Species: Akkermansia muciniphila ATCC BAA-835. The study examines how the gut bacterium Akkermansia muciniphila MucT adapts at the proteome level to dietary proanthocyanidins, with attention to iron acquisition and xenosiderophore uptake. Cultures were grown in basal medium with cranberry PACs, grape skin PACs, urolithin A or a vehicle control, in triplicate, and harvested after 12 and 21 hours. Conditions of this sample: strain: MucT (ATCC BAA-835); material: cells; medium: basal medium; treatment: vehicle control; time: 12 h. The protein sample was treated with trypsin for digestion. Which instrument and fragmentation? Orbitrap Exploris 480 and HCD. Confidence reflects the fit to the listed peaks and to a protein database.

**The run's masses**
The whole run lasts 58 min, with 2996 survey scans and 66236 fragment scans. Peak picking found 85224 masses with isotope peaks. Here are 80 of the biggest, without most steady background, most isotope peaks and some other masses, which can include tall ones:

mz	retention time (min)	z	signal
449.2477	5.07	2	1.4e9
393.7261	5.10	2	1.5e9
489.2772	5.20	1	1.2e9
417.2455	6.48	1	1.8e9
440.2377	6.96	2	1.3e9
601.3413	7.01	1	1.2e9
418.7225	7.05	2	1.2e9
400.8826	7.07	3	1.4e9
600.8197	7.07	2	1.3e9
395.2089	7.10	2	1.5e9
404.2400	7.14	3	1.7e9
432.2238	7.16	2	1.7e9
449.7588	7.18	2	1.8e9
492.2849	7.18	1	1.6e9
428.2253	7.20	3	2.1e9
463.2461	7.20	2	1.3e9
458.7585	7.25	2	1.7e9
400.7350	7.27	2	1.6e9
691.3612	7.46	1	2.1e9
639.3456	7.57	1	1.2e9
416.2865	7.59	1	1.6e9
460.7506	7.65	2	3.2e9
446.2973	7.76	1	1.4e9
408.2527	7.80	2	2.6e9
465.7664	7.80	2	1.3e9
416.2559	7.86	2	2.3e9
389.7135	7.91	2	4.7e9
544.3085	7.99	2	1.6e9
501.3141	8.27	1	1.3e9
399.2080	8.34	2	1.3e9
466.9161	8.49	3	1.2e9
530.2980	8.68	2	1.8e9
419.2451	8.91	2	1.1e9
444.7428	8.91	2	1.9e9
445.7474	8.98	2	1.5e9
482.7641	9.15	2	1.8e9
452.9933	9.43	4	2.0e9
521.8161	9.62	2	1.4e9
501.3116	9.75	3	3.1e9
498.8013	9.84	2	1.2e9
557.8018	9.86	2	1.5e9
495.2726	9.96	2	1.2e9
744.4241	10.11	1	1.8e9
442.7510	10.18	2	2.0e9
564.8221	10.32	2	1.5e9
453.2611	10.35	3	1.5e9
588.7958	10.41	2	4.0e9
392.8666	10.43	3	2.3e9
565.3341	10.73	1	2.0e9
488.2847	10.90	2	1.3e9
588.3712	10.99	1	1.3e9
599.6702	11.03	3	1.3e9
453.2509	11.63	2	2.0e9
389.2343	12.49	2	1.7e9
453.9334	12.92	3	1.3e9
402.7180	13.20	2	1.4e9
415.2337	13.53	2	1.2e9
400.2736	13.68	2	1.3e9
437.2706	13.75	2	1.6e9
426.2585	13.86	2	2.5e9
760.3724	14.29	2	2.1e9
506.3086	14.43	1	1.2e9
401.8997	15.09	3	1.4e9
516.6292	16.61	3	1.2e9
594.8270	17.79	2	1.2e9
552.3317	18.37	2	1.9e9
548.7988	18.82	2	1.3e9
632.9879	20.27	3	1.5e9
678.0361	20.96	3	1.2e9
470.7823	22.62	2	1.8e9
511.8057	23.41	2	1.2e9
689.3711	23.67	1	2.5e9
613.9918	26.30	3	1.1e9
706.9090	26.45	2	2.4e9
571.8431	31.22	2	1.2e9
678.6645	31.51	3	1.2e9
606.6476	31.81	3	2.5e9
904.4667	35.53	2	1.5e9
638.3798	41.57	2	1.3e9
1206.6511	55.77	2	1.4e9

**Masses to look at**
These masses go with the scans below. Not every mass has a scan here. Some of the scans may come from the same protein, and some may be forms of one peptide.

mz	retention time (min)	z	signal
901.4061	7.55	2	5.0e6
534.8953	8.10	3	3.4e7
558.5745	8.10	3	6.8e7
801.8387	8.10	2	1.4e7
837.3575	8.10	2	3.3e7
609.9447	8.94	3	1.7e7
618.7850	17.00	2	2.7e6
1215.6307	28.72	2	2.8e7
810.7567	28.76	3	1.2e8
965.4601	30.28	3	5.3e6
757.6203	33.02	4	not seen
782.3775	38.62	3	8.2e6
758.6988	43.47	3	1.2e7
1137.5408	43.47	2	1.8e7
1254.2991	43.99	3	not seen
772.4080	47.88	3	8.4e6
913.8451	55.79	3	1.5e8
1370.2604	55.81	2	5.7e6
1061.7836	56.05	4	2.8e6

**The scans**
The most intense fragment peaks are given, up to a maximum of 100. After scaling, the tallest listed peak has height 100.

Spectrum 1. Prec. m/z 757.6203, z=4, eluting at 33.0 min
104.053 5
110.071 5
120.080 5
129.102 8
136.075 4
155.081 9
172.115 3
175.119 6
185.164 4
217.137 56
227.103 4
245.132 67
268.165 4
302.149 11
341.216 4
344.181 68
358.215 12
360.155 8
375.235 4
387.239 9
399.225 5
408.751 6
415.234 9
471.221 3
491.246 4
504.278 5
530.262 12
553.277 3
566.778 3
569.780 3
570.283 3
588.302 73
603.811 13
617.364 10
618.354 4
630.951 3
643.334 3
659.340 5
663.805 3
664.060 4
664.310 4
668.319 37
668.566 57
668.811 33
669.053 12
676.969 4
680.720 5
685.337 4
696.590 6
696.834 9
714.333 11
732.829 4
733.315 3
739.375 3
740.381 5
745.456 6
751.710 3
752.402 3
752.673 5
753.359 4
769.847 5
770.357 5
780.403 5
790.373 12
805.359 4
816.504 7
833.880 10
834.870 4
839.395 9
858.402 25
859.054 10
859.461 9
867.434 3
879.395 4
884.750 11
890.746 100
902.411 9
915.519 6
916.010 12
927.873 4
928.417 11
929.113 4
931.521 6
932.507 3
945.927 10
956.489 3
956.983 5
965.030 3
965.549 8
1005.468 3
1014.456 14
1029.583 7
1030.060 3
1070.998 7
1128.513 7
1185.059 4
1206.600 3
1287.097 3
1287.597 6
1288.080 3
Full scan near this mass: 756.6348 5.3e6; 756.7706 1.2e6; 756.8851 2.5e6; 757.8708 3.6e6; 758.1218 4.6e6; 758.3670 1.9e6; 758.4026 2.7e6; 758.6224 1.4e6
What it could be:
- MLLPGFIDIHSHGAGGCDTC(pam)DAKLESLR (75%)
- anything else (25%)
Peak assignments: y1 175.119, y3 375.235, y4 504.278, y5 617.364, y6 745.456, y7++ 408.751, y8 931.521, y10++ 603.811, y14++ 769.847, y16++ 833.880, y17++ 902.411, y18++ 945.927, y18+++ 630.951, y19++ 1014.456, y20++ 1070.998, y20+++ 714.333, y21++ 1128.513, y21+++ 752.673, y22++ 1185.059, y22+++ 790.373, y23+++ 839.395, y24++ 1287.097, y24+++ 858.402, y25+++ 890.746, y25++++ 668.319, y26++++ 696.590, b2 245.132, b3 358.215, y13-NH3++ 732.829, a2 217.137, p-NH3++++ 753.359, int(PG) 155.081, int(LPG) 268.165, int(PGF) 302.149, int(LPGF) 415.234, int(PGFID) 530.262, immonium M 104.053, immonium H 110.071, immonium F 120.080, y25++++ iso1 668.566, y25++++ iso2 668.811, y24++ iso1 1287.597

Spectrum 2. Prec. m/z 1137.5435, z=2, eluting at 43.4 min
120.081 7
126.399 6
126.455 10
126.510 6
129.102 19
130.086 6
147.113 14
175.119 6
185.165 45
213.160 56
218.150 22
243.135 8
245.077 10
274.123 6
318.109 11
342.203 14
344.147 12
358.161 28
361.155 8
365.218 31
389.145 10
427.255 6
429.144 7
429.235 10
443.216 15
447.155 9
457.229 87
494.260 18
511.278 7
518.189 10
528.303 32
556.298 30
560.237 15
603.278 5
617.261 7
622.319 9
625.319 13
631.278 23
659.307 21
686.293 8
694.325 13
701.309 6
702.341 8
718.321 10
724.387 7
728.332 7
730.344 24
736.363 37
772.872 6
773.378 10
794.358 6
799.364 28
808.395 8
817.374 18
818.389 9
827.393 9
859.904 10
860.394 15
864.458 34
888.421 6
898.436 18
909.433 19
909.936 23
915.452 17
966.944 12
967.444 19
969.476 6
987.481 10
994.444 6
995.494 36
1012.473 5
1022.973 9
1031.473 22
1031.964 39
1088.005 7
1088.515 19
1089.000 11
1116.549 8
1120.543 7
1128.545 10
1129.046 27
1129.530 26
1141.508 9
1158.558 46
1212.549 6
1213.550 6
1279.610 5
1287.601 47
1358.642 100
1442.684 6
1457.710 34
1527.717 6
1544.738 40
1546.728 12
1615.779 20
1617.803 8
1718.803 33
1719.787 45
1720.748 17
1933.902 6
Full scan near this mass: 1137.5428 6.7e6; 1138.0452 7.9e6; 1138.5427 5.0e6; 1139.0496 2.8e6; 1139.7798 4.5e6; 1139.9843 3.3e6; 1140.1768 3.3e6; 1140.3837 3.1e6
What it could be:
- VLEDVCASVAEYMKNQEFAK (99%)
Peak assignments: y1 147.113, y2 218.150, y3 365.218, y4 494.260, y5 622.319, y6 736.363, y7 864.458, y8 995.494, y9 1158.558, y10 1287.601, y11 1358.642, y12 1457.710, y13 1544.738, y13++ 772.872, y14 1615.779, y14++ 808.395, y15 1718.803, y15++ 859.904, y16++ 909.433, y17++ 966.944, y18++ 1031.473, y19++ 1088.005, b2 213.160, b3 342.203, b4 457.229, b5 556.298, b6 659.307, b7 730.344, b8 817.374, b10 987.481, y1-H2O 129.102, y1-NH3 130.086, y13-NH3 1527.717, b8-H2O 799.364, b9-H2O 898.436, b10-H2O 969.476, a2 185.165, a4 429.235, a5 528.303, p-H2O++ 1128.545, int(LE) 243.135, int(ED) 245.077, int(VCA) 274.123, int(DVC) 318.109, int(EDV) 344.147, int(LED) 358.161, int(VCAS) 361.155, int(EDVC) 447.155, immonium F 120.081, y13++ iso1 773.378, y16++ iso1 909.936, y17++ iso1 967.444

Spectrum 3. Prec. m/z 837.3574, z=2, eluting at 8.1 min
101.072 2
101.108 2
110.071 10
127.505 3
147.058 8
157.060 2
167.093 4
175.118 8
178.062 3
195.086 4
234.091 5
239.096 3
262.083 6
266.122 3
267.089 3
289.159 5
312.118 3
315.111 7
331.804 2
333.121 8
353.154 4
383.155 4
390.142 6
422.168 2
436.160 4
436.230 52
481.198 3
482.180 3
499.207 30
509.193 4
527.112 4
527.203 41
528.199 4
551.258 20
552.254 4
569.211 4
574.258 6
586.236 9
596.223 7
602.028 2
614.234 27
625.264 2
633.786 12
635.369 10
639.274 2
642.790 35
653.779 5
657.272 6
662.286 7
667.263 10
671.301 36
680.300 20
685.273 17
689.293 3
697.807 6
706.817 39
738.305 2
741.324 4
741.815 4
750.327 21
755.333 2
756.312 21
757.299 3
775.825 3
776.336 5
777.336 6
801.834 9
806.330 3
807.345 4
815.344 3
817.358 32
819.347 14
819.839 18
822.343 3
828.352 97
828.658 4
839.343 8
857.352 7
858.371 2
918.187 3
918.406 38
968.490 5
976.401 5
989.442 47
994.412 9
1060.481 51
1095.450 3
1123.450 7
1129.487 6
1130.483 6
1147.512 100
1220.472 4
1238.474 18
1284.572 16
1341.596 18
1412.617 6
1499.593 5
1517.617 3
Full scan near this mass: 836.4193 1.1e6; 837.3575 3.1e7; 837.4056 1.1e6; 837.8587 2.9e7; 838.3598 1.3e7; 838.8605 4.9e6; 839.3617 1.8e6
What it could be:
- C(pam)SAGHSAATHEDFNR (90%)
Peak assignments: y1 175.118, y2 289.159, y3 436.230, y4 551.258, y5 680.300, y6 817.358, y7 918.406, y8 989.442, y9 1060.481, y10 1147.512, y10++ 574.258, y11 1284.572, y11++ 642.790, y12 1341.596, y12++ 671.301, y13 1412.617, y13++ 706.817, y14++ 750.327, b2 262.083, b3 333.121, b4 390.142, b5 527.203, b6 614.234, b7 685.273, b8 756.312, b9 857.352, b10 994.412, b11 1123.450, b12 1238.474, b14 1499.593, y5-H2O 662.286, y10-H2O 1129.487, y10-NH3 1130.483, y11-H2O++ 633.786, y13-H2O++ 697.807, y14-H2O++ 741.324, y14-NH3++ 741.815, b3-H2O 315.111, b5-H2O 509.193, b6-H2O 596.223, b7-H2O 667.263, b8-H2O 738.305, b9-H2O 839.343, b10-H2O 976.401, b12-H2O 1220.472, a1 147.058, a2 234.091, a5 499.207, a6 586.236, a7 657.272, p-H2O++ 828.352, int(GH-CO) 167.093, int(GH) 195.086, int(AGH) 266.122, int(SAGH) 353.154, immonium H 110.071

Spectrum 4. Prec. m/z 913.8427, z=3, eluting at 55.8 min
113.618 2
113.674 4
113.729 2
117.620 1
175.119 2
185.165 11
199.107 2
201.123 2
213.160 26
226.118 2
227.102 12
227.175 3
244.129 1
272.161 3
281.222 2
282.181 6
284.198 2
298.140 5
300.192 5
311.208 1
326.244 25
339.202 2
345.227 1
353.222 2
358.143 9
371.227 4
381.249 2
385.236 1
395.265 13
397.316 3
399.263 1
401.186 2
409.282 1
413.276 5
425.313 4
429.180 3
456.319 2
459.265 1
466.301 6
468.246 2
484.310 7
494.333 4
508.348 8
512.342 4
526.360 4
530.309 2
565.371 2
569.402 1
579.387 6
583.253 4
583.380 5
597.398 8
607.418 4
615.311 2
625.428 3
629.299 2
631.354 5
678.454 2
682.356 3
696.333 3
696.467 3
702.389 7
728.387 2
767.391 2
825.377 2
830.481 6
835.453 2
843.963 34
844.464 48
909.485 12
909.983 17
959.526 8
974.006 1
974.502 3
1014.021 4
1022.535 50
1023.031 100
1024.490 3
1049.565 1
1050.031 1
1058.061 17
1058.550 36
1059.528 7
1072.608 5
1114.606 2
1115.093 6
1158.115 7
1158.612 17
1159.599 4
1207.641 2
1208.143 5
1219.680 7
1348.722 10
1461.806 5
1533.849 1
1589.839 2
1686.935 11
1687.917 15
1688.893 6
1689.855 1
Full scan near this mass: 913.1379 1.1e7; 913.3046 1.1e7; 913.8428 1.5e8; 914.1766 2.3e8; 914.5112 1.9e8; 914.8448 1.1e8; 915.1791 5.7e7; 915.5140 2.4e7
What it could be:
- VLLVSLAPEMPGAIEFIEKATANGIR (99%)
Peak assignments: y1 175.119, y3 345.227, y4 459.265, y5 530.309, y6 631.354, y7 702.389, y8 830.481, y9 959.526, y10 1072.608, y11 1219.680, y12 1348.722, y13 1461.806, y16 1686.935, y16++ 843.963, y17++ 909.485, y18++ 974.006, y19++ 1022.535, y20++ 1058.061, y21++ 1114.606, y22++ 1158.115, y23++ 1207.641, b2 213.160, b3 326.244, b4 425.313, b5 512.342, b6 625.428, b7 696.467, y16-NH3++ 835.453, y19-NH3++ 1014.021, b5-H2O 494.333, b6-H2O 607.418, b7-H2O 678.454, a2 185.165, a4 397.316, int(PGA) 226.118, int(ATA) 244.129, int(SLA) 272.161, int(LAP) 282.181, int(APE) 298.140, int(LVS) 300.192, int(PGAI) 339.202, int(IEK-H2O) 353.222, int(PEM) 358.143, int(IEK) 371.227, int(LLVS) 413.276, int(APEM) 429.180, int(PGAIE) 468.246, int(PEMPGA) 583.253, int(PGAIEF) 615.311, y16++ iso1 844.464, y17++ iso1 909.983, y19++ iso1 1023.031, y22++ iso1 1158.612, y23++ iso1 1208.143

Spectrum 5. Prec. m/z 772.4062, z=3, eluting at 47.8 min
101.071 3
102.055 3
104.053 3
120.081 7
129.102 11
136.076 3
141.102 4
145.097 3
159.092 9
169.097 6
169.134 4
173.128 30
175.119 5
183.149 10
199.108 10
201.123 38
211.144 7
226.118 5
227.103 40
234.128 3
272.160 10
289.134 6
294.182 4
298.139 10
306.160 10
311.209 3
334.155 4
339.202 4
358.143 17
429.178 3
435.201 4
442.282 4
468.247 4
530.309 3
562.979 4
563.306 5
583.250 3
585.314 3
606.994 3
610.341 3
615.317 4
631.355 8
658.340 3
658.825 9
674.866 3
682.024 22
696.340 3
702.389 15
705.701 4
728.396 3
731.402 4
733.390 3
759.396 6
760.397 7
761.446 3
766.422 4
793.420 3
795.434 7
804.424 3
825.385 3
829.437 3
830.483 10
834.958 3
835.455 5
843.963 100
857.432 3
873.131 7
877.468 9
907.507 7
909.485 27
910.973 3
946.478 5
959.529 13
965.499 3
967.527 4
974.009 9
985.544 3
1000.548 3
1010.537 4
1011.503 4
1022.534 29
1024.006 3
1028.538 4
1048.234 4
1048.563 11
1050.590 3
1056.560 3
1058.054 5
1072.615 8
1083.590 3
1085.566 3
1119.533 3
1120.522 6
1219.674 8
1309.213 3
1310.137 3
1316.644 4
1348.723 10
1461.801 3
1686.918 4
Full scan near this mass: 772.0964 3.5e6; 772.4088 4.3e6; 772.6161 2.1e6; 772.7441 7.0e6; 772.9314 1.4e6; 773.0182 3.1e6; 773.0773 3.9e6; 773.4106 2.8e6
Compared with scan 4, this peptide measures about 424.31 Da lighter. Recurring here: that scan's y12, y13, y16, y16++, y17++, y18++, y19++ and y20++. Moved by the same mass: scan 4's b6 to 201.123 (b2 here), b7 to 272.160 (b3 here).
What it could be:
- SLAPEMPGAIEFIEKATANGIR (99%)
Peak assignments: y1 175.119, y5 530.309, y6 631.355, y7 702.389, y8 830.483, y9 959.529, y10 1072.615, y11 1219.674, y11++ 610.341, y12 1348.723, y12++ 674.866, y13 1461.801, y13++ 731.402, y15++ 795.434, y16 1686.918, y16++ 843.963, y17++ 909.485, y18++ 974.009, y19++ 1022.534, y19+++ 682.024, y20++ 1058.054, y20+++ 705.701, b2 201.123, b3 272.160, y16-H2O++ 834.958, y16-NH3++ 835.455, y18-NH3++ 965.499, a2 173.128, int(AP-CO) 141.102, int(AP) 169.097, int(PE-CO) 199.108, int(PGA) 226.118, int(PE) 227.103, int(APE) 298.139, int(PGAI) 339.202, int(PEM) 358.143, int(APEM) 429.178, int(PGAIE) 468.247, int(PGAIEF) 615.317, immonium E 102.055, immonium M 104.053, immonium F 120.081

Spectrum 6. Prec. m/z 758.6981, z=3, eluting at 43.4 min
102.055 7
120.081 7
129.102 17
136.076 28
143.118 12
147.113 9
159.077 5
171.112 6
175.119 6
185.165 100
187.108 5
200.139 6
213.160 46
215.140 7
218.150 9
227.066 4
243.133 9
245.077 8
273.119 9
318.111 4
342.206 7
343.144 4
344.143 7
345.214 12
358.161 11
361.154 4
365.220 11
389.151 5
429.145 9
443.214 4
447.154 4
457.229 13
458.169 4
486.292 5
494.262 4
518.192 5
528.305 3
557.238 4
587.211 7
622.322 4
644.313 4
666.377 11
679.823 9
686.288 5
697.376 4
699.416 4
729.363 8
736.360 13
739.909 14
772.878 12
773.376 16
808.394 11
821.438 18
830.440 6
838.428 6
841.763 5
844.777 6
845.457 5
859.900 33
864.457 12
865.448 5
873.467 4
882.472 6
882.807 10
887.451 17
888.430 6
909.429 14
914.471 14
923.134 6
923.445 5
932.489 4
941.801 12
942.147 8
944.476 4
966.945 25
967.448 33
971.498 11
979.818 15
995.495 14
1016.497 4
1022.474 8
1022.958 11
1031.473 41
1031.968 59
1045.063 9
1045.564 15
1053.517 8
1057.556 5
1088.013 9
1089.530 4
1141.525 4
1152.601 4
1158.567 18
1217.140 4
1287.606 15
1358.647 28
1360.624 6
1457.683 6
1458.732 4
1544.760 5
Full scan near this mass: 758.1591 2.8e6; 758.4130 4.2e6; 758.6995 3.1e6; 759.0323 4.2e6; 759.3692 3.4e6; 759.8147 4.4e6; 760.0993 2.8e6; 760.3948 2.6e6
Same neutral mass as scan 2, in a different charge state and at about the same time. Shared peaks include scan 2's y13, y13++, y14++, y15++, y16++, y17++, y18++ and y19++.
What it could be:
- VLEDVCASVAEYMKNQEFAK (99%)
Peak assignments: y1 147.113, y2 218.150, y3 365.220, y4 494.262, y5 622.322, y6 736.360, y7 864.457, y8 995.495, y9 1158.567, y10 1287.606, y10++ 644.313, y11 1358.647, y11++ 679.823, y12++ 729.363, y13 1544.760, y13++ 772.878, y14++ 808.394, y15++ 859.900, y16++ 909.429, y17++ 966.945, y18++ 1031.473, y19++ 1088.013, b2 213.160, b3 342.206, b4 457.229, y1-H2O 129.102, y2-H2O 200.139, y9-NH3 1141.525, y18-H2O++ 1022.474, y18-NH3++ 1022.958, a2 185.165, int(VA-CO) 143.118, int(AS) 159.077, int(VA) 171.112, int(SV) 187.108, int(LE-CO) 215.140, int(ED-H2O) 227.066, int(LE) 243.133, int(ED) 245.077, int(DVC) 318.111, int(LED) 358.161, int(VCAS) 361.154, int(DVCA) 389.151, int(EDVC) 447.154, immonium E 102.055, immonium F 120.081, immonium Y 136.076, y13++ iso1 773.376, y17++ iso1 967.448, y18++ iso1 1031.968

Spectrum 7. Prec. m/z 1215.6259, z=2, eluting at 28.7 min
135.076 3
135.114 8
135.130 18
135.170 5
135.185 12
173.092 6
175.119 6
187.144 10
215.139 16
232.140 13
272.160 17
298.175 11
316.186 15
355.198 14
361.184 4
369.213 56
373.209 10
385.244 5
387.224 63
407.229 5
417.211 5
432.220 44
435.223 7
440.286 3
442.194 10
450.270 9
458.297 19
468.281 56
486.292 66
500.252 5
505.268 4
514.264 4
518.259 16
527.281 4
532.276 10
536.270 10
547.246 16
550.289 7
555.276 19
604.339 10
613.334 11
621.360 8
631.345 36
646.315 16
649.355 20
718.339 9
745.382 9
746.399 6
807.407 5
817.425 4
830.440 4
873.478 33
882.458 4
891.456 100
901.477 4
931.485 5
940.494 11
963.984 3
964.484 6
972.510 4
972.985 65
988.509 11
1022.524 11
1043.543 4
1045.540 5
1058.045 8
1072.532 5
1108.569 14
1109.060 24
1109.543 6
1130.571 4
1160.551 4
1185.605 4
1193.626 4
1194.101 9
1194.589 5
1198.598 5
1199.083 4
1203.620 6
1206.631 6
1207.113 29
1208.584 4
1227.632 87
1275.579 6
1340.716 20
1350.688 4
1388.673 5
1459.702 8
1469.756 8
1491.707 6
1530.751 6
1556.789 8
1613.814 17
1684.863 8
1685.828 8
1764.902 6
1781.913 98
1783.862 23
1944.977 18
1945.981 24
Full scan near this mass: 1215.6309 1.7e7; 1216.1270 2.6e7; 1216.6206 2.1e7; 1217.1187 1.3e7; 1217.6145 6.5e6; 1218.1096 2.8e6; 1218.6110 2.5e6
What it could be:
- TITAVYPAGSELPAADKVVDAEGR (99%)
Peak assignments: y1 175.119, y2 232.140, y3 361.184, y4 432.220, y5 547.246, y6 646.315, y7 745.382, y8 873.478, y9 988.509, y11 1130.571, y12 1227.632, y13 1340.716, y14 1469.756, y15 1556.789, y16 1613.814, y16++ 807.407, y17 1684.863, y18 1781.913, y18++ 891.456, y19 1944.977, y19++ 972.985, y20++ 1022.524, y21++ 1058.045, y22++ 1108.569, b2 215.139, b3 316.186, b4 387.224, b5 486.292, b6 649.355, b12 1203.620, y19-H2O++ 963.984, b3-H2O 298.175, b4-H2O 369.213, b5-H2O 468.281, b6-H2O 631.345, b11-H2O 1072.532, b12-H2O 1185.605, a2 187.144, a5 458.297, a6 621.360, p-H2O++ 1206.631, p-NH3++ 1207.113, int(TA) 173.092, int(TAV) 272.160, int(ITAV) 385.244, int(TAVY) 435.223, int(PAGSE) 442.194, int(PAGSEL) 555.276, y19-H2O++ iso1 964.484, y19 iso1 1945.981

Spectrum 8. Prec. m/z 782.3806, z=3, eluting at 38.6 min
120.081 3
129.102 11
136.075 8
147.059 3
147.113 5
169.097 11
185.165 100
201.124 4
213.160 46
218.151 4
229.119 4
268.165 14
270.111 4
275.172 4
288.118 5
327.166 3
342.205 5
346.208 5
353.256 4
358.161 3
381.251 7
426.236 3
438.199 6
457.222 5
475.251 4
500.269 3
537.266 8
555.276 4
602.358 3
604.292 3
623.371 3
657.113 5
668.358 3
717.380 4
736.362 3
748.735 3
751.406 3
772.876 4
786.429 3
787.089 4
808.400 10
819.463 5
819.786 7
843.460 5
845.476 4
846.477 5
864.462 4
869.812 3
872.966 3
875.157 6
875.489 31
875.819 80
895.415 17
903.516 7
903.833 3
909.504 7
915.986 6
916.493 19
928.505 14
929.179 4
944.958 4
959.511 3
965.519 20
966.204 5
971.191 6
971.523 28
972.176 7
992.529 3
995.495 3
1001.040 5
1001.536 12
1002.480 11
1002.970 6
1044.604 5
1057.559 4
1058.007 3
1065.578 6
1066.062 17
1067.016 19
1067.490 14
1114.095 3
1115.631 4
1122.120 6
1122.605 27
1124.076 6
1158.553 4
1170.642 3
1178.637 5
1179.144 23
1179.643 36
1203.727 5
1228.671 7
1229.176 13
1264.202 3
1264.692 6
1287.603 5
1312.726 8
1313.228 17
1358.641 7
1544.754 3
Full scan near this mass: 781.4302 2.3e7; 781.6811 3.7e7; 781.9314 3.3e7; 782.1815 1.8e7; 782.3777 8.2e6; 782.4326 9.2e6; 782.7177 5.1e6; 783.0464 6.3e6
Compared with scan 6, this peptide measures about 71.05 Da heavier. Shared peaks include that scan's y7, y8, y9, y10, y11, y13, y13++ and y14++. Moved by the same mass, divided by the ion's charge: scan 6's y15++ to 895.415, y16++ to 944.958, y17++ to 1002.480.
What it could be:
- VLEDVC(pam)ASVAEYMKNQEFAK (90%)
Peak assignments: y1 147.113, y2 218.151, y6 736.362, y7 864.462, y8 995.495, y9 1158.553, y10 1287.603, y11 1358.641, y13 1544.754, y13++ 772.876, y14++ 808.400, y15++ 895.415, y16++ 944.958, y17++ 1002.480, b2 213.160, b3 342.205, b4 457.222, y1-H2O 129.102, y2-NH3 201.124, a2 185.165, int(LED) 358.161, immonium F 120.081, immonium Y 136.075

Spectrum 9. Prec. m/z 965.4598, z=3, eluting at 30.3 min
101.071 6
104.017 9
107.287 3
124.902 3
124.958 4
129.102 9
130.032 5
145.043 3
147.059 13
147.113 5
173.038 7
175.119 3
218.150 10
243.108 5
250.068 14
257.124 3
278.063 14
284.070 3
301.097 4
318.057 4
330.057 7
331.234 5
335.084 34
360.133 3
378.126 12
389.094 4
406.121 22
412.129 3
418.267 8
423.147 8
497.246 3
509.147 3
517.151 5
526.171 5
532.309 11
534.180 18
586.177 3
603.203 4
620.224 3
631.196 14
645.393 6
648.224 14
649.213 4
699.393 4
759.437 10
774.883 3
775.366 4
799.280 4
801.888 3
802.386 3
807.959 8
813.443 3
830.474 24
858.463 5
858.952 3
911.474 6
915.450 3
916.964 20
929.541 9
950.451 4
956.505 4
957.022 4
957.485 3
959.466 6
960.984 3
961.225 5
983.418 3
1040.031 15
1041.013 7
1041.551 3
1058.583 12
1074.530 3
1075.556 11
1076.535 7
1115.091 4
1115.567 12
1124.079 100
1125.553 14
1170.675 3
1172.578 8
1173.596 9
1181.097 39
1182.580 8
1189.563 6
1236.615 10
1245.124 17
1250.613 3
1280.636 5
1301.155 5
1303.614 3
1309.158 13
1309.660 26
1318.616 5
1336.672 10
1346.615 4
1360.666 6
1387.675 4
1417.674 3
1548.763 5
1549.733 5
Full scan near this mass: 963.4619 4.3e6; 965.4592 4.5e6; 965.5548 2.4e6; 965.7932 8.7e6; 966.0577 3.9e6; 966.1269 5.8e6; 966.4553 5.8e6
What it could be:
- C(pam)CGAQNPAFVRQPDYDEVANLNSIAK (75%)
- anything else (25%)
Peak assignments: y1 147.113, y2 218.150, y3 331.234, y4 418.267, y5 532.309, y6 645.393, y7 759.437, y8 830.474, y9 929.541, y10 1058.583, y12 1336.672, y14 1548.763, y14++ 774.883, y16++ 916.964, y18++ 1040.031, y19++ 1075.556, y20++ 1124.079, y21++ 1181.097, y22++ 1245.124, y23++ 1280.636, y24++ 1309.158, y25++ 1360.666, b2 278.063, b3 335.084, b4 406.121, b5 534.180, b6 648.224, b12 1346.615, b17++ 983.418, y1-H2O 129.102, y8-NH3 813.443, y10-NH3 1041.551, y17-H2O++ 957.485, y20-NH3++ 1115.567, y21-NH3++ 1172.578, y22-NH3++ 1236.615, b5-NH3 517.151, b6-NH3 631.196, b8-NH3 799.280, a1 147.059, a2 250.068, a4 378.126, a12 1318.616, p-H2O+++ 959.466, int(QN) 243.108, int(GAQ) 257.124, int(CGAQ) 360.133, int(RQPD) 497.246, int(PDYDE) 620.224, int(PAFVRQ) 699.393, immonium Q 101.071, y24++ iso1 1309.660

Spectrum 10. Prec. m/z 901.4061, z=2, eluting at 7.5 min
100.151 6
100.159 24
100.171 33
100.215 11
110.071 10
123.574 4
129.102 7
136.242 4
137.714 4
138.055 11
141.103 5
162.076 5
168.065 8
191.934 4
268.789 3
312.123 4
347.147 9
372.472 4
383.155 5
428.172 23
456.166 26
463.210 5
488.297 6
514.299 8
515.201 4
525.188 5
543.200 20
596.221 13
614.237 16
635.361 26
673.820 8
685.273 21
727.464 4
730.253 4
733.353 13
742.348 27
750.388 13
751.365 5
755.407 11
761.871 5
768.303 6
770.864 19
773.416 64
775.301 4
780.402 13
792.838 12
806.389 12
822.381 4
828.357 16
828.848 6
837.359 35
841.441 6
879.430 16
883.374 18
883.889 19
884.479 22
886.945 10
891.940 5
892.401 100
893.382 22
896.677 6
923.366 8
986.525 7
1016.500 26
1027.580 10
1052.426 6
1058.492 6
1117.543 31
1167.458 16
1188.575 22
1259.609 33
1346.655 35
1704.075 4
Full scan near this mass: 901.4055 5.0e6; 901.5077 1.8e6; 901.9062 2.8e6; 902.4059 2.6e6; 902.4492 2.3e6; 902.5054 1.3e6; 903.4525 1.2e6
Compared with scan 3, the neutral mass is about 128.10 Da heavier. Moved by the same mass, divided by the ion's charge: scan 3's y8 to 1117.543 (y9 here), y9 to 1188.575 (y10 here), y13++ to 770.864 (y14++ here).
What it could be:
- CSAGHSAATHEDFNRAK (99%)
Peak assignments: y4 488.297, y5 635.361, y6 750.388, y7 879.430, y8 1016.500, y9 1117.543, y10 1188.575, y11 1259.609, y12 1346.655, y12++ 673.820, y13++ 742.348, y14++ 770.864, y15++ 806.389, b5 456.166, b6 543.200, b7 614.237, b8 685.273, b10 923.366, b11 1052.426, b12 1167.458, b15++ 792.838, b16++ 828.357, y1-H2O 129.102, y6-NH3 733.353, y14-H2O++ 761.871, b6-H2O 525.188, b7-H2O 596.221, b9-H2O 768.303, a5 428.172, a6 515.201, p-H2O++ 892.401, immonium H 110.071

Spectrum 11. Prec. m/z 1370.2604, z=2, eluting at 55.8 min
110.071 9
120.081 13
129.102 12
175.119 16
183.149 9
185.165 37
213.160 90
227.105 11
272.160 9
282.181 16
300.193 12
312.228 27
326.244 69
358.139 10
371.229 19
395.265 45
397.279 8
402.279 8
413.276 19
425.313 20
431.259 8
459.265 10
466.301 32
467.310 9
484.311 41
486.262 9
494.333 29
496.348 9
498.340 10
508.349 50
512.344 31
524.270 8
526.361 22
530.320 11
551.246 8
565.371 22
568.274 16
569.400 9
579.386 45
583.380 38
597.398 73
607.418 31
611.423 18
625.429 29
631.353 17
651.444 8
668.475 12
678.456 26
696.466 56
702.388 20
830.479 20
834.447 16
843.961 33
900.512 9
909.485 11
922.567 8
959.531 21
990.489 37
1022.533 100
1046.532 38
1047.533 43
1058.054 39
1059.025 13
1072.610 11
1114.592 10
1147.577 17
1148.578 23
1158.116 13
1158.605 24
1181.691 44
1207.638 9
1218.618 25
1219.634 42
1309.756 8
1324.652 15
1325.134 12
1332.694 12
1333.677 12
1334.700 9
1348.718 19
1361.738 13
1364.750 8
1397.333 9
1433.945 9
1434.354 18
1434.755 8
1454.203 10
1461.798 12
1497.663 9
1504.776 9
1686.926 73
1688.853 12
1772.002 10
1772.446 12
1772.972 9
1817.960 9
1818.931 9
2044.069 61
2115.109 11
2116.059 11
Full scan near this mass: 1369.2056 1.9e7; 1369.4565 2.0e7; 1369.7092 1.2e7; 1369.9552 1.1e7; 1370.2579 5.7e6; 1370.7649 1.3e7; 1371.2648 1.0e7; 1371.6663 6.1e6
The same neutral mass as scan 4, in a different charge state and at about the same time. The peaks in common include scan 4's y16, y16++, y17++, y19++, y20++, y21++, y22++ and y23++.
What it could be:
- VLLVSLAPEMPGAIEFIEKATANGIR (99%)
Peak assignments: y1 175.119, y4 459.265, y6 631.353, y7 702.388, y8 830.479, y9 959.531, y10 1072.610, y12 1348.718, y13 1461.798, y16 1686.926, y16++ 843.961, y17 1817.960, y17++ 909.485, y19 2044.069, y19++ 1022.533, y20 2115.109, y20++ 1058.054, y21++ 1114.592, y22++ 1158.116, y23++ 1207.638, b2 213.160, b3 326.244, b4 425.313, b5 512.344, b6 625.429, b7 696.466, b9 922.567, b5-H2O 494.333, b6-H2O 607.418, b7-H2O 678.456, a2 185.165, a7 668.475, p-NH3++ 1361.738, int(PE) 227.105, int(SLA) 272.160, int(LAP) 282.181, int(LVS) 300.193, int(IEK) 371.229, int(LLVS) 413.276, immonium F 120.081

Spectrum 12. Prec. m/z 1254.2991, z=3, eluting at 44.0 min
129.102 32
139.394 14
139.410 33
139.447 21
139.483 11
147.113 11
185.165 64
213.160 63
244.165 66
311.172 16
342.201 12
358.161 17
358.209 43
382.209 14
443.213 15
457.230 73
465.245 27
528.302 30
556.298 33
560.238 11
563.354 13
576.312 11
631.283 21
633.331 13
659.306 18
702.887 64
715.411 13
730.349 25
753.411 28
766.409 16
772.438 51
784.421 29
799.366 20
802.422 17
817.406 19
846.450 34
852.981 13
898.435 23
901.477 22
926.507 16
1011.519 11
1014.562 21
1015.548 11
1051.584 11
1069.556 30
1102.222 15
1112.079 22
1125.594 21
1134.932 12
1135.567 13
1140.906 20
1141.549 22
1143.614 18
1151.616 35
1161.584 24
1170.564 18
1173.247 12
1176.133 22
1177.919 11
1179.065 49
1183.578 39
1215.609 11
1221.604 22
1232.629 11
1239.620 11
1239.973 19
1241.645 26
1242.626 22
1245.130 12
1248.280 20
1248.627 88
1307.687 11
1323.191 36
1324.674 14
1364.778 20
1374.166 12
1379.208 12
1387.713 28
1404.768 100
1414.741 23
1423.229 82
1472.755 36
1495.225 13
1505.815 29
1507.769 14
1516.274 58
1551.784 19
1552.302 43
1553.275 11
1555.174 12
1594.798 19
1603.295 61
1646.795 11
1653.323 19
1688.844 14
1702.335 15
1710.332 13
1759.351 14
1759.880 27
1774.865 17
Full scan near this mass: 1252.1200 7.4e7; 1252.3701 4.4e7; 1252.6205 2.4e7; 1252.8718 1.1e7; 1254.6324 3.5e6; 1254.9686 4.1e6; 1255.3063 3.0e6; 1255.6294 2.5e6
Against scan 6, this peptide measures about 1486.80 Da heavier. Recurring here: scan 6's b2, b3, b4 and y1. Moved by the same mass, divided by the ion's charge: that scan's y10++ to 1387.713 (y24++ here), y11++ to 1423.229 (y25++ here), y12++ to 1472.755 (y26++ here), y13++ to 1516.274 (y27++ here), y14++ to 1551.784 (y28++ here).
What it could be:
- VLEDVCASVAEYMKNQEFAKTPGVHLEGPFINPK (99%)
Peak assignments: y1 147.113, y2 244.165, y3 358.209, y6 715.411, y7 772.438, y8 901.477, y9 1014.562, y10 1151.616, y10++ 576.312, y12 1307.687, y13 1404.768, y13++ 702.887, y14 1505.815, y14++ 753.411, y16++ 852.981, y17++ 926.507, y20++ 1112.079, y21++ 1176.133, y22++ 1241.645, y23++ 1323.191, y24++ 1387.713, y25++ 1423.229, y26++ 1472.755, y27++ 1516.274, y28++ 1551.784, y29++ 1603.295, y31++ 1710.332, y32++ 1774.865, y32+++ 1183.578, b2 213.160, b3 342.201, b4 457.230, b5 556.298, b6 659.306, b7 730.349, b21++ 1179.065, b25++ 1374.166, b27++ 1495.225, b31++ 1702.335, b32++ 1759.351, y1-H2O 129.102, y22-H2O++ 1232.629, y24-NH3++ 1379.208, y27-NH3++ 1507.769, y29-NH3++ 1594.798, b8-H2O 799.366, b9-H2O 898.435, b21-NH3++ 1170.564, a2 185.165, a5 528.302, p-H2O+++ 1248.280, p-NH3+++ 1248.627, int(LED) 358.161, int(PGVHLE) 633.331

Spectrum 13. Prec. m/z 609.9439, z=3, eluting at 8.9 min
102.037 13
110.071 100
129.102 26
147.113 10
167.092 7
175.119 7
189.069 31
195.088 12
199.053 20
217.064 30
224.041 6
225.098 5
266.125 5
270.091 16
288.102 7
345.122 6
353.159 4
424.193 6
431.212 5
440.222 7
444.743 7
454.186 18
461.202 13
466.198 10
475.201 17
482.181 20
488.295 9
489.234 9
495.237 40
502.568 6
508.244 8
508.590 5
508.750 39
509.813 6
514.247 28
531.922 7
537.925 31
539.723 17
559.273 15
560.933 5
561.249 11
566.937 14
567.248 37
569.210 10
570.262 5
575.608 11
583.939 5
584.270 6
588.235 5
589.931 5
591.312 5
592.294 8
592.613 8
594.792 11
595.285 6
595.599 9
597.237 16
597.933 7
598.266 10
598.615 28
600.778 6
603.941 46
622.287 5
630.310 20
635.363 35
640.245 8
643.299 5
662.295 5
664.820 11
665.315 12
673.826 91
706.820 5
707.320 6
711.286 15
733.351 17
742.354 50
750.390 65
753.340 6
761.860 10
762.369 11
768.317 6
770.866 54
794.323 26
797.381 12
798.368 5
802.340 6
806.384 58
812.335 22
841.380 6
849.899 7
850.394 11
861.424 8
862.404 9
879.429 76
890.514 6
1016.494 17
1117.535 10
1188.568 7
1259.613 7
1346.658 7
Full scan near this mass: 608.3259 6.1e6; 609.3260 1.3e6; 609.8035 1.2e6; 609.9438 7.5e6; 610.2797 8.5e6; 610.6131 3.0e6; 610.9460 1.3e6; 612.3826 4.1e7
Relative to scan 10, this peptide measures about 26.01 Da heavier. Recurring here: that scan's y8, y9, y10, y11, y12++, y13++, y14++ and y15++. Moved by the same mass: scan 10's b5 to 482.181, b6 to 569.210, b7 to 640.245, b8 to 711.286.
What it could be:
- (+26)-CSAGHSAATHEDFNRAK (80%)
- anything else (20%)
Peak assignments: y1 147.113, y4 488.295, y5 635.363, y6 750.390, y7 879.429, y7++ 440.222, y8 1016.494, y8++ 508.750, y9 1117.535, y9++ 559.273, y10 1188.568, y10++ 594.792, y11 1259.613, y11++ 630.310, y12++ 673.826, y13++ 742.354, y14++ 770.866, y14+++ 514.247, y15++ 806.384, y15+++ 537.925, y16++ 849.899, y16+++ 566.937, b2 217.064, b3 288.102, b4 345.122, b5 482.181, b6 569.210, b7 640.245, b8 711.286, b9 812.335, b10++ 475.201, b11++ 539.723, b12++ 597.237, y1-H2O 129.102, y7-H2O 861.424, y7-NH3 862.404, y7-H2O++ 431.212, y12-H2O++ 664.820, y12-NH3++ 665.315, y14-H2O++ 761.860, y15-H2O++ 797.381, y16-NH3++ 841.380, b2-H2O 199.053, b3-H2O 270.091, b9-H2O 794.323, b10-H2O++ 466.198, b12-H2O++ 588.235, a1 102.037, a2 189.069, a5 454.186, p-H2O+++ 603.941, int(GH-CO) 167.092, int(GH) 195.088, int(HS) 225.098, int(AGH) 266.125, int(SAGH) 353.159, immonium H 110.071, y16++ iso1 850.394

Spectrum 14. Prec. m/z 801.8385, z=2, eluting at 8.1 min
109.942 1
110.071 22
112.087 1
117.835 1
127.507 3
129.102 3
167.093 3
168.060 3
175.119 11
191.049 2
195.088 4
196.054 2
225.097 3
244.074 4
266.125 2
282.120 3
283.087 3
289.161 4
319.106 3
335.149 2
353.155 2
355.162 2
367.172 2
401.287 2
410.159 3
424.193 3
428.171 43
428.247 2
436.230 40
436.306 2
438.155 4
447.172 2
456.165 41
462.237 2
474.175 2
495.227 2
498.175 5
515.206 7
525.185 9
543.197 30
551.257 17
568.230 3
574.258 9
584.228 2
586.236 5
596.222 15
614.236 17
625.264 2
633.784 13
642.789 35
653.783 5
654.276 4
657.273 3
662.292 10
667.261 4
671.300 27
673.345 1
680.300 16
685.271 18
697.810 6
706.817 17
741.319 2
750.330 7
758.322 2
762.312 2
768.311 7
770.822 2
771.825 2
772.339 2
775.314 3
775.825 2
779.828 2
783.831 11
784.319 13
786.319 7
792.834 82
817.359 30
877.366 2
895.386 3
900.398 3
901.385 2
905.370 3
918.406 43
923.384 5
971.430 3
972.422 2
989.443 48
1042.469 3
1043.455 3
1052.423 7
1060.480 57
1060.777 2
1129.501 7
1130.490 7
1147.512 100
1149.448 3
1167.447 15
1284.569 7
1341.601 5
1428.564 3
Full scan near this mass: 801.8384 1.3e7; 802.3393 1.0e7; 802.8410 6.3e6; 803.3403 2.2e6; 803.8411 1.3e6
Compared with scan 3, the neutral mass is about 71.04 Da lighter. The peaks in common include scan 3's y10, y10++, y11, y11++, y12, y12++, y13++ and y14++. Moved by the same mass: that scan's b2 to 191.049, b4 to 319.106, b5 to 456.165, b6 to 543.197, b7 to 614.236.
What it could be:
- CSAGHSAATHEDFNR (99%)
Peak assignments: y1 175.119, y2 289.161, y3 436.230, y4 551.257, y5 680.300, y6 817.359, y7 918.406, y8 989.443, y8++ 495.227, y9 1060.480, y10 1147.512, y10++ 574.258, y11 1284.569, y11++ 642.789, y12 1341.601, y12++ 671.300, y13++ 706.817, y14++ 750.330, b2 191.049, b4 319.106, b5 456.165, b6 543.197, b7 614.236, b8 685.271, b9 786.319, b10 923.384, b11 1052.423, b12 1167.447, b12++ 584.228, b14 1428.564, y5-H2O 662.292, y7-H2O 900.398, y7-NH3 901.385, y8-H2O 971.430, y8-NH3 972.422, y9-H2O 1042.469, y9-NH3 1043.455, y10-H2O 1129.501, y10-NH3 1130.490, y11-H2O++ 633.784, y13-H2O++ 697.810, b3-H2O 244.074, b5-H2O 438.155, b6-H2O 525.185, b7-H2O 596.222, b8-H2O 667.261, b9-H2O 768.311, b10-H2O 905.370, a5 428.171, a6 515.206, a7 586.236, a8 657.273, a9 758.322, a10 895.386, p-H2O++ 792.834, int(GH-CO) 167.093, int(GH) 195.088, int(HS) 225.097, int(AGH) 266.125, int(GHS) 282.120, int(SAGH) 353.155, int(HSAA) 367.172, immonium H 110.071, immonium R-NH3 112.087

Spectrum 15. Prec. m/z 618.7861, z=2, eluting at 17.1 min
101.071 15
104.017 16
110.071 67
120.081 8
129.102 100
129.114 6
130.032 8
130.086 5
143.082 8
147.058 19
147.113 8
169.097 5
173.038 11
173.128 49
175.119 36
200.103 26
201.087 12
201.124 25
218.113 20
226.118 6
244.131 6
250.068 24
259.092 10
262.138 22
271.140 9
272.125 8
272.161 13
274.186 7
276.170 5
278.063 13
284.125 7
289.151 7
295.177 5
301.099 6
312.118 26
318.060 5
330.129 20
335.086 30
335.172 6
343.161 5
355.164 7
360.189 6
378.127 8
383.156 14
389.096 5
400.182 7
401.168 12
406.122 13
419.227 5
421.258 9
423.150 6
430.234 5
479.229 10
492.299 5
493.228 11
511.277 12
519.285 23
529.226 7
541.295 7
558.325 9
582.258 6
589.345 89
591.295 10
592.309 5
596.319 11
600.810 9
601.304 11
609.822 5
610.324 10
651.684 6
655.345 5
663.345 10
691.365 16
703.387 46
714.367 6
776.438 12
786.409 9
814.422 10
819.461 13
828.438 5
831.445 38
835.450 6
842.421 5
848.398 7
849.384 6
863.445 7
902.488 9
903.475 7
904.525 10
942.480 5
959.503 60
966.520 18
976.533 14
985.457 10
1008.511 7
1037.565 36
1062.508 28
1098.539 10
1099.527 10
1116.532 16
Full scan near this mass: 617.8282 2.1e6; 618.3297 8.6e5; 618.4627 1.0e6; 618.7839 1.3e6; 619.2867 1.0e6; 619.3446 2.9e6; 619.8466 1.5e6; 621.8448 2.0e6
What it could be:
- C(pam)CGAQNPAFVR (75%)
- anything else (25%)
Peak assignments: y1 175.119, y2 274.186, y3 421.258, y4 492.299, y5 589.345, y5++ 295.177, y6 703.387, y7 831.445, y8 902.488, y9 959.503, y10 1062.508, b2 278.063, b3 335.086, b4 406.122, y7-NH3 814.422, y9-NH3 942.480, a1 147.058, a2 250.068, a4 378.127, immonium Q 101.071, immonium F 120.081, immonium R 129.114

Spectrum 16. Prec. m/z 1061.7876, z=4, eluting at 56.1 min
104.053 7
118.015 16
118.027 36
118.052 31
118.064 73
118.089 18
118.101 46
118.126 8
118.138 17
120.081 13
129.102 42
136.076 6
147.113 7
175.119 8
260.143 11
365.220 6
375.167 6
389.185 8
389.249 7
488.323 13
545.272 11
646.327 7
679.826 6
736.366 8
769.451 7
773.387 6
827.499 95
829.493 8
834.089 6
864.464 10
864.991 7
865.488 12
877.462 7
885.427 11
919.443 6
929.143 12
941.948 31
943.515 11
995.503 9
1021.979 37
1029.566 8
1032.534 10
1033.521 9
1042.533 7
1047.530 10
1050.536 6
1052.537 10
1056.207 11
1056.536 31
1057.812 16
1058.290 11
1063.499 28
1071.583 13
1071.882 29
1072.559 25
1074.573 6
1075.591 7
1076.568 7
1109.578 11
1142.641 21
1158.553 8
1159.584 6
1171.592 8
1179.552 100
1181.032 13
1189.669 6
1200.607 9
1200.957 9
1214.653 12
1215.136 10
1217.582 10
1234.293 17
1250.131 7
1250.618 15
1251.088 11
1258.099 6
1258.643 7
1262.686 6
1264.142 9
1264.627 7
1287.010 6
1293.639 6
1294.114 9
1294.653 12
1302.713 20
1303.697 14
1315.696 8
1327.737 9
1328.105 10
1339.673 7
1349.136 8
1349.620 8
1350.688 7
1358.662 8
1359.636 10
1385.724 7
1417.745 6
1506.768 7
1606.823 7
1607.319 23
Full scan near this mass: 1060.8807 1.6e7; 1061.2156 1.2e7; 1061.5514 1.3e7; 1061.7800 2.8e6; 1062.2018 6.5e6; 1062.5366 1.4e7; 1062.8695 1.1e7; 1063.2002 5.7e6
Against scan 6, the neutral mass is about 1970.05 Da heavier. Shared peaks include scan 6's y1, y3, y6, y7, y8, y9, y11 and y11++.
What it could be:
- MKEGVTSWLPTTLTLSPKVLEDVCASVAEYMKNQEFAK (90%)
Peak assignments: y1 147.113, y3 365.220, y6 736.366, y7 864.464, y8 995.503, y9 1158.553, y11 1358.662, y11++ 679.826, y22++ 1250.131, y23++ 1293.639, y29++ 1606.823, b2 260.143, b3 389.185, b5 545.272, b6 646.327, b8 919.443, b9 1032.534, b25++ 1350.688, y1-H2O 129.102, b26-NH3++ 1385.724, immonium M 104.053, immonium F 120.081, immonium Y 136.076, y29++ iso1 1607.319

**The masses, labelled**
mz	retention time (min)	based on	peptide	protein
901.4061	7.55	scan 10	CSAGHSAATHEDFNRAK	N-acetylglucosamine-6-phosphate deacetylase (B2UQP5)
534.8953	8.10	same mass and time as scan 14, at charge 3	CSAGHSAATHEDFNR	N-acetylglucosamine-6-phosphate deacetylase (B2UQP5)
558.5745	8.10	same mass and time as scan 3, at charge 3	C(pam)SAGHSAATHEDFNR	N-acetylglucosamine-6-phosphate deacetylase (B2UQP5)
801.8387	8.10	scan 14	CSAGHSAATHEDFNR	N-acetylglucosamine-6-phosphate deacetylase (B2UQP5)
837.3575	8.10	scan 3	C(pam)SAGHSAATHEDFNR	N-acetylglucosamine-6-phosphate deacetylase (B2UQP5)
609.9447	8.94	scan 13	(+26)-CSAGHSAATHEDFNRAK (uncertain)	N-acetylglucosamine-6-phosphate deacetylase (B2UQP5), if the peptide is right
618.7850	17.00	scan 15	C(pam)CGAQNPAFVR (uncertain)	N-acetylglucosamine-6-phosphate deacetylase (B2UQP5), if the peptide is right
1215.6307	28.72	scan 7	TITAVYPAGSELPAADKVVDAEGR	N-acetylglucosamine-6-phosphate deacetylase (B2UQP5)
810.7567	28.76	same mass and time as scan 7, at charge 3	TITAVYPAGSELPAADKVVDAEGR	N-acetylglucosamine-6-phosphate deacetylase (B2UQP5)
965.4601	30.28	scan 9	C(pam)CGAQNPAFVRQPDYDEVANLNSIAK (uncertain)	N-acetylglucosamine-6-phosphate deacetylase (B2UQP5), if the peptide is right
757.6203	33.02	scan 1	MLLPGFIDIHSHGAGGCDTC(pam)DAKLESLR (uncertain)	N-acetylglucosamine-6-phosphate deacetylase (B2UQP5), if the peptide is right
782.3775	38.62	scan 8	VLEDVC(pam)ASVAEYMKNQEFAK	N-acetylglucosamine-6-phosphate deacetylase (B2UQP5)
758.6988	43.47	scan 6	VLEDVCASVAEYMKNQEFAK	N-acetylglucosamine-6-phosphate deacetylase (B2UQP5)
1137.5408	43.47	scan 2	VLEDVCASVAEYMKNQEFAK	N-acetylglucosamine-6-phosphate deacetylase (B2UQP5)
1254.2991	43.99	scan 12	VLEDVCASVAEYMKNQEFAKTPGVHLEGPFINPK	N-acetylglucosamine-6-phosphate deacetylase (B2UQP5)
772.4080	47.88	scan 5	SLAPEMPGAIEFIEKATANGIR	N-acetylglucosamine-6-phosphate deacetylase (B2UQP5)
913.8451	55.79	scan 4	VLLVSLAPEMPGAIEFIEKATANGIR	N-acetylglucosamine-6-phosphate deacetylase (B2UQP5)
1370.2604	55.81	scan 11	VLLVSLAPEMPGAIEFIEKATANGIR	N-acetylglucosamine-6-phosphate deacetylase (B2UQP5)
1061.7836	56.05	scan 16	MKEGVTSWLPTTLTLSPKVLEDVCASVAEYMKNQEFAK	N-acetylglucosamine-6-phosphate deacetylase (B2UQP5)

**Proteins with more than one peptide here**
- Scans 2, 3, 4, 5, 6, 7, 8, 10, 11, 12, 14 and 16: 8 peptides of N-acetylglucosamine-6-phosphate deacetylase (Amuc_0948, B2UQP5). These scans cover residues 28-51, 86-137 and 164-206 of its 382 residues. Scans 1, 9, 13 and 15 may belong here too.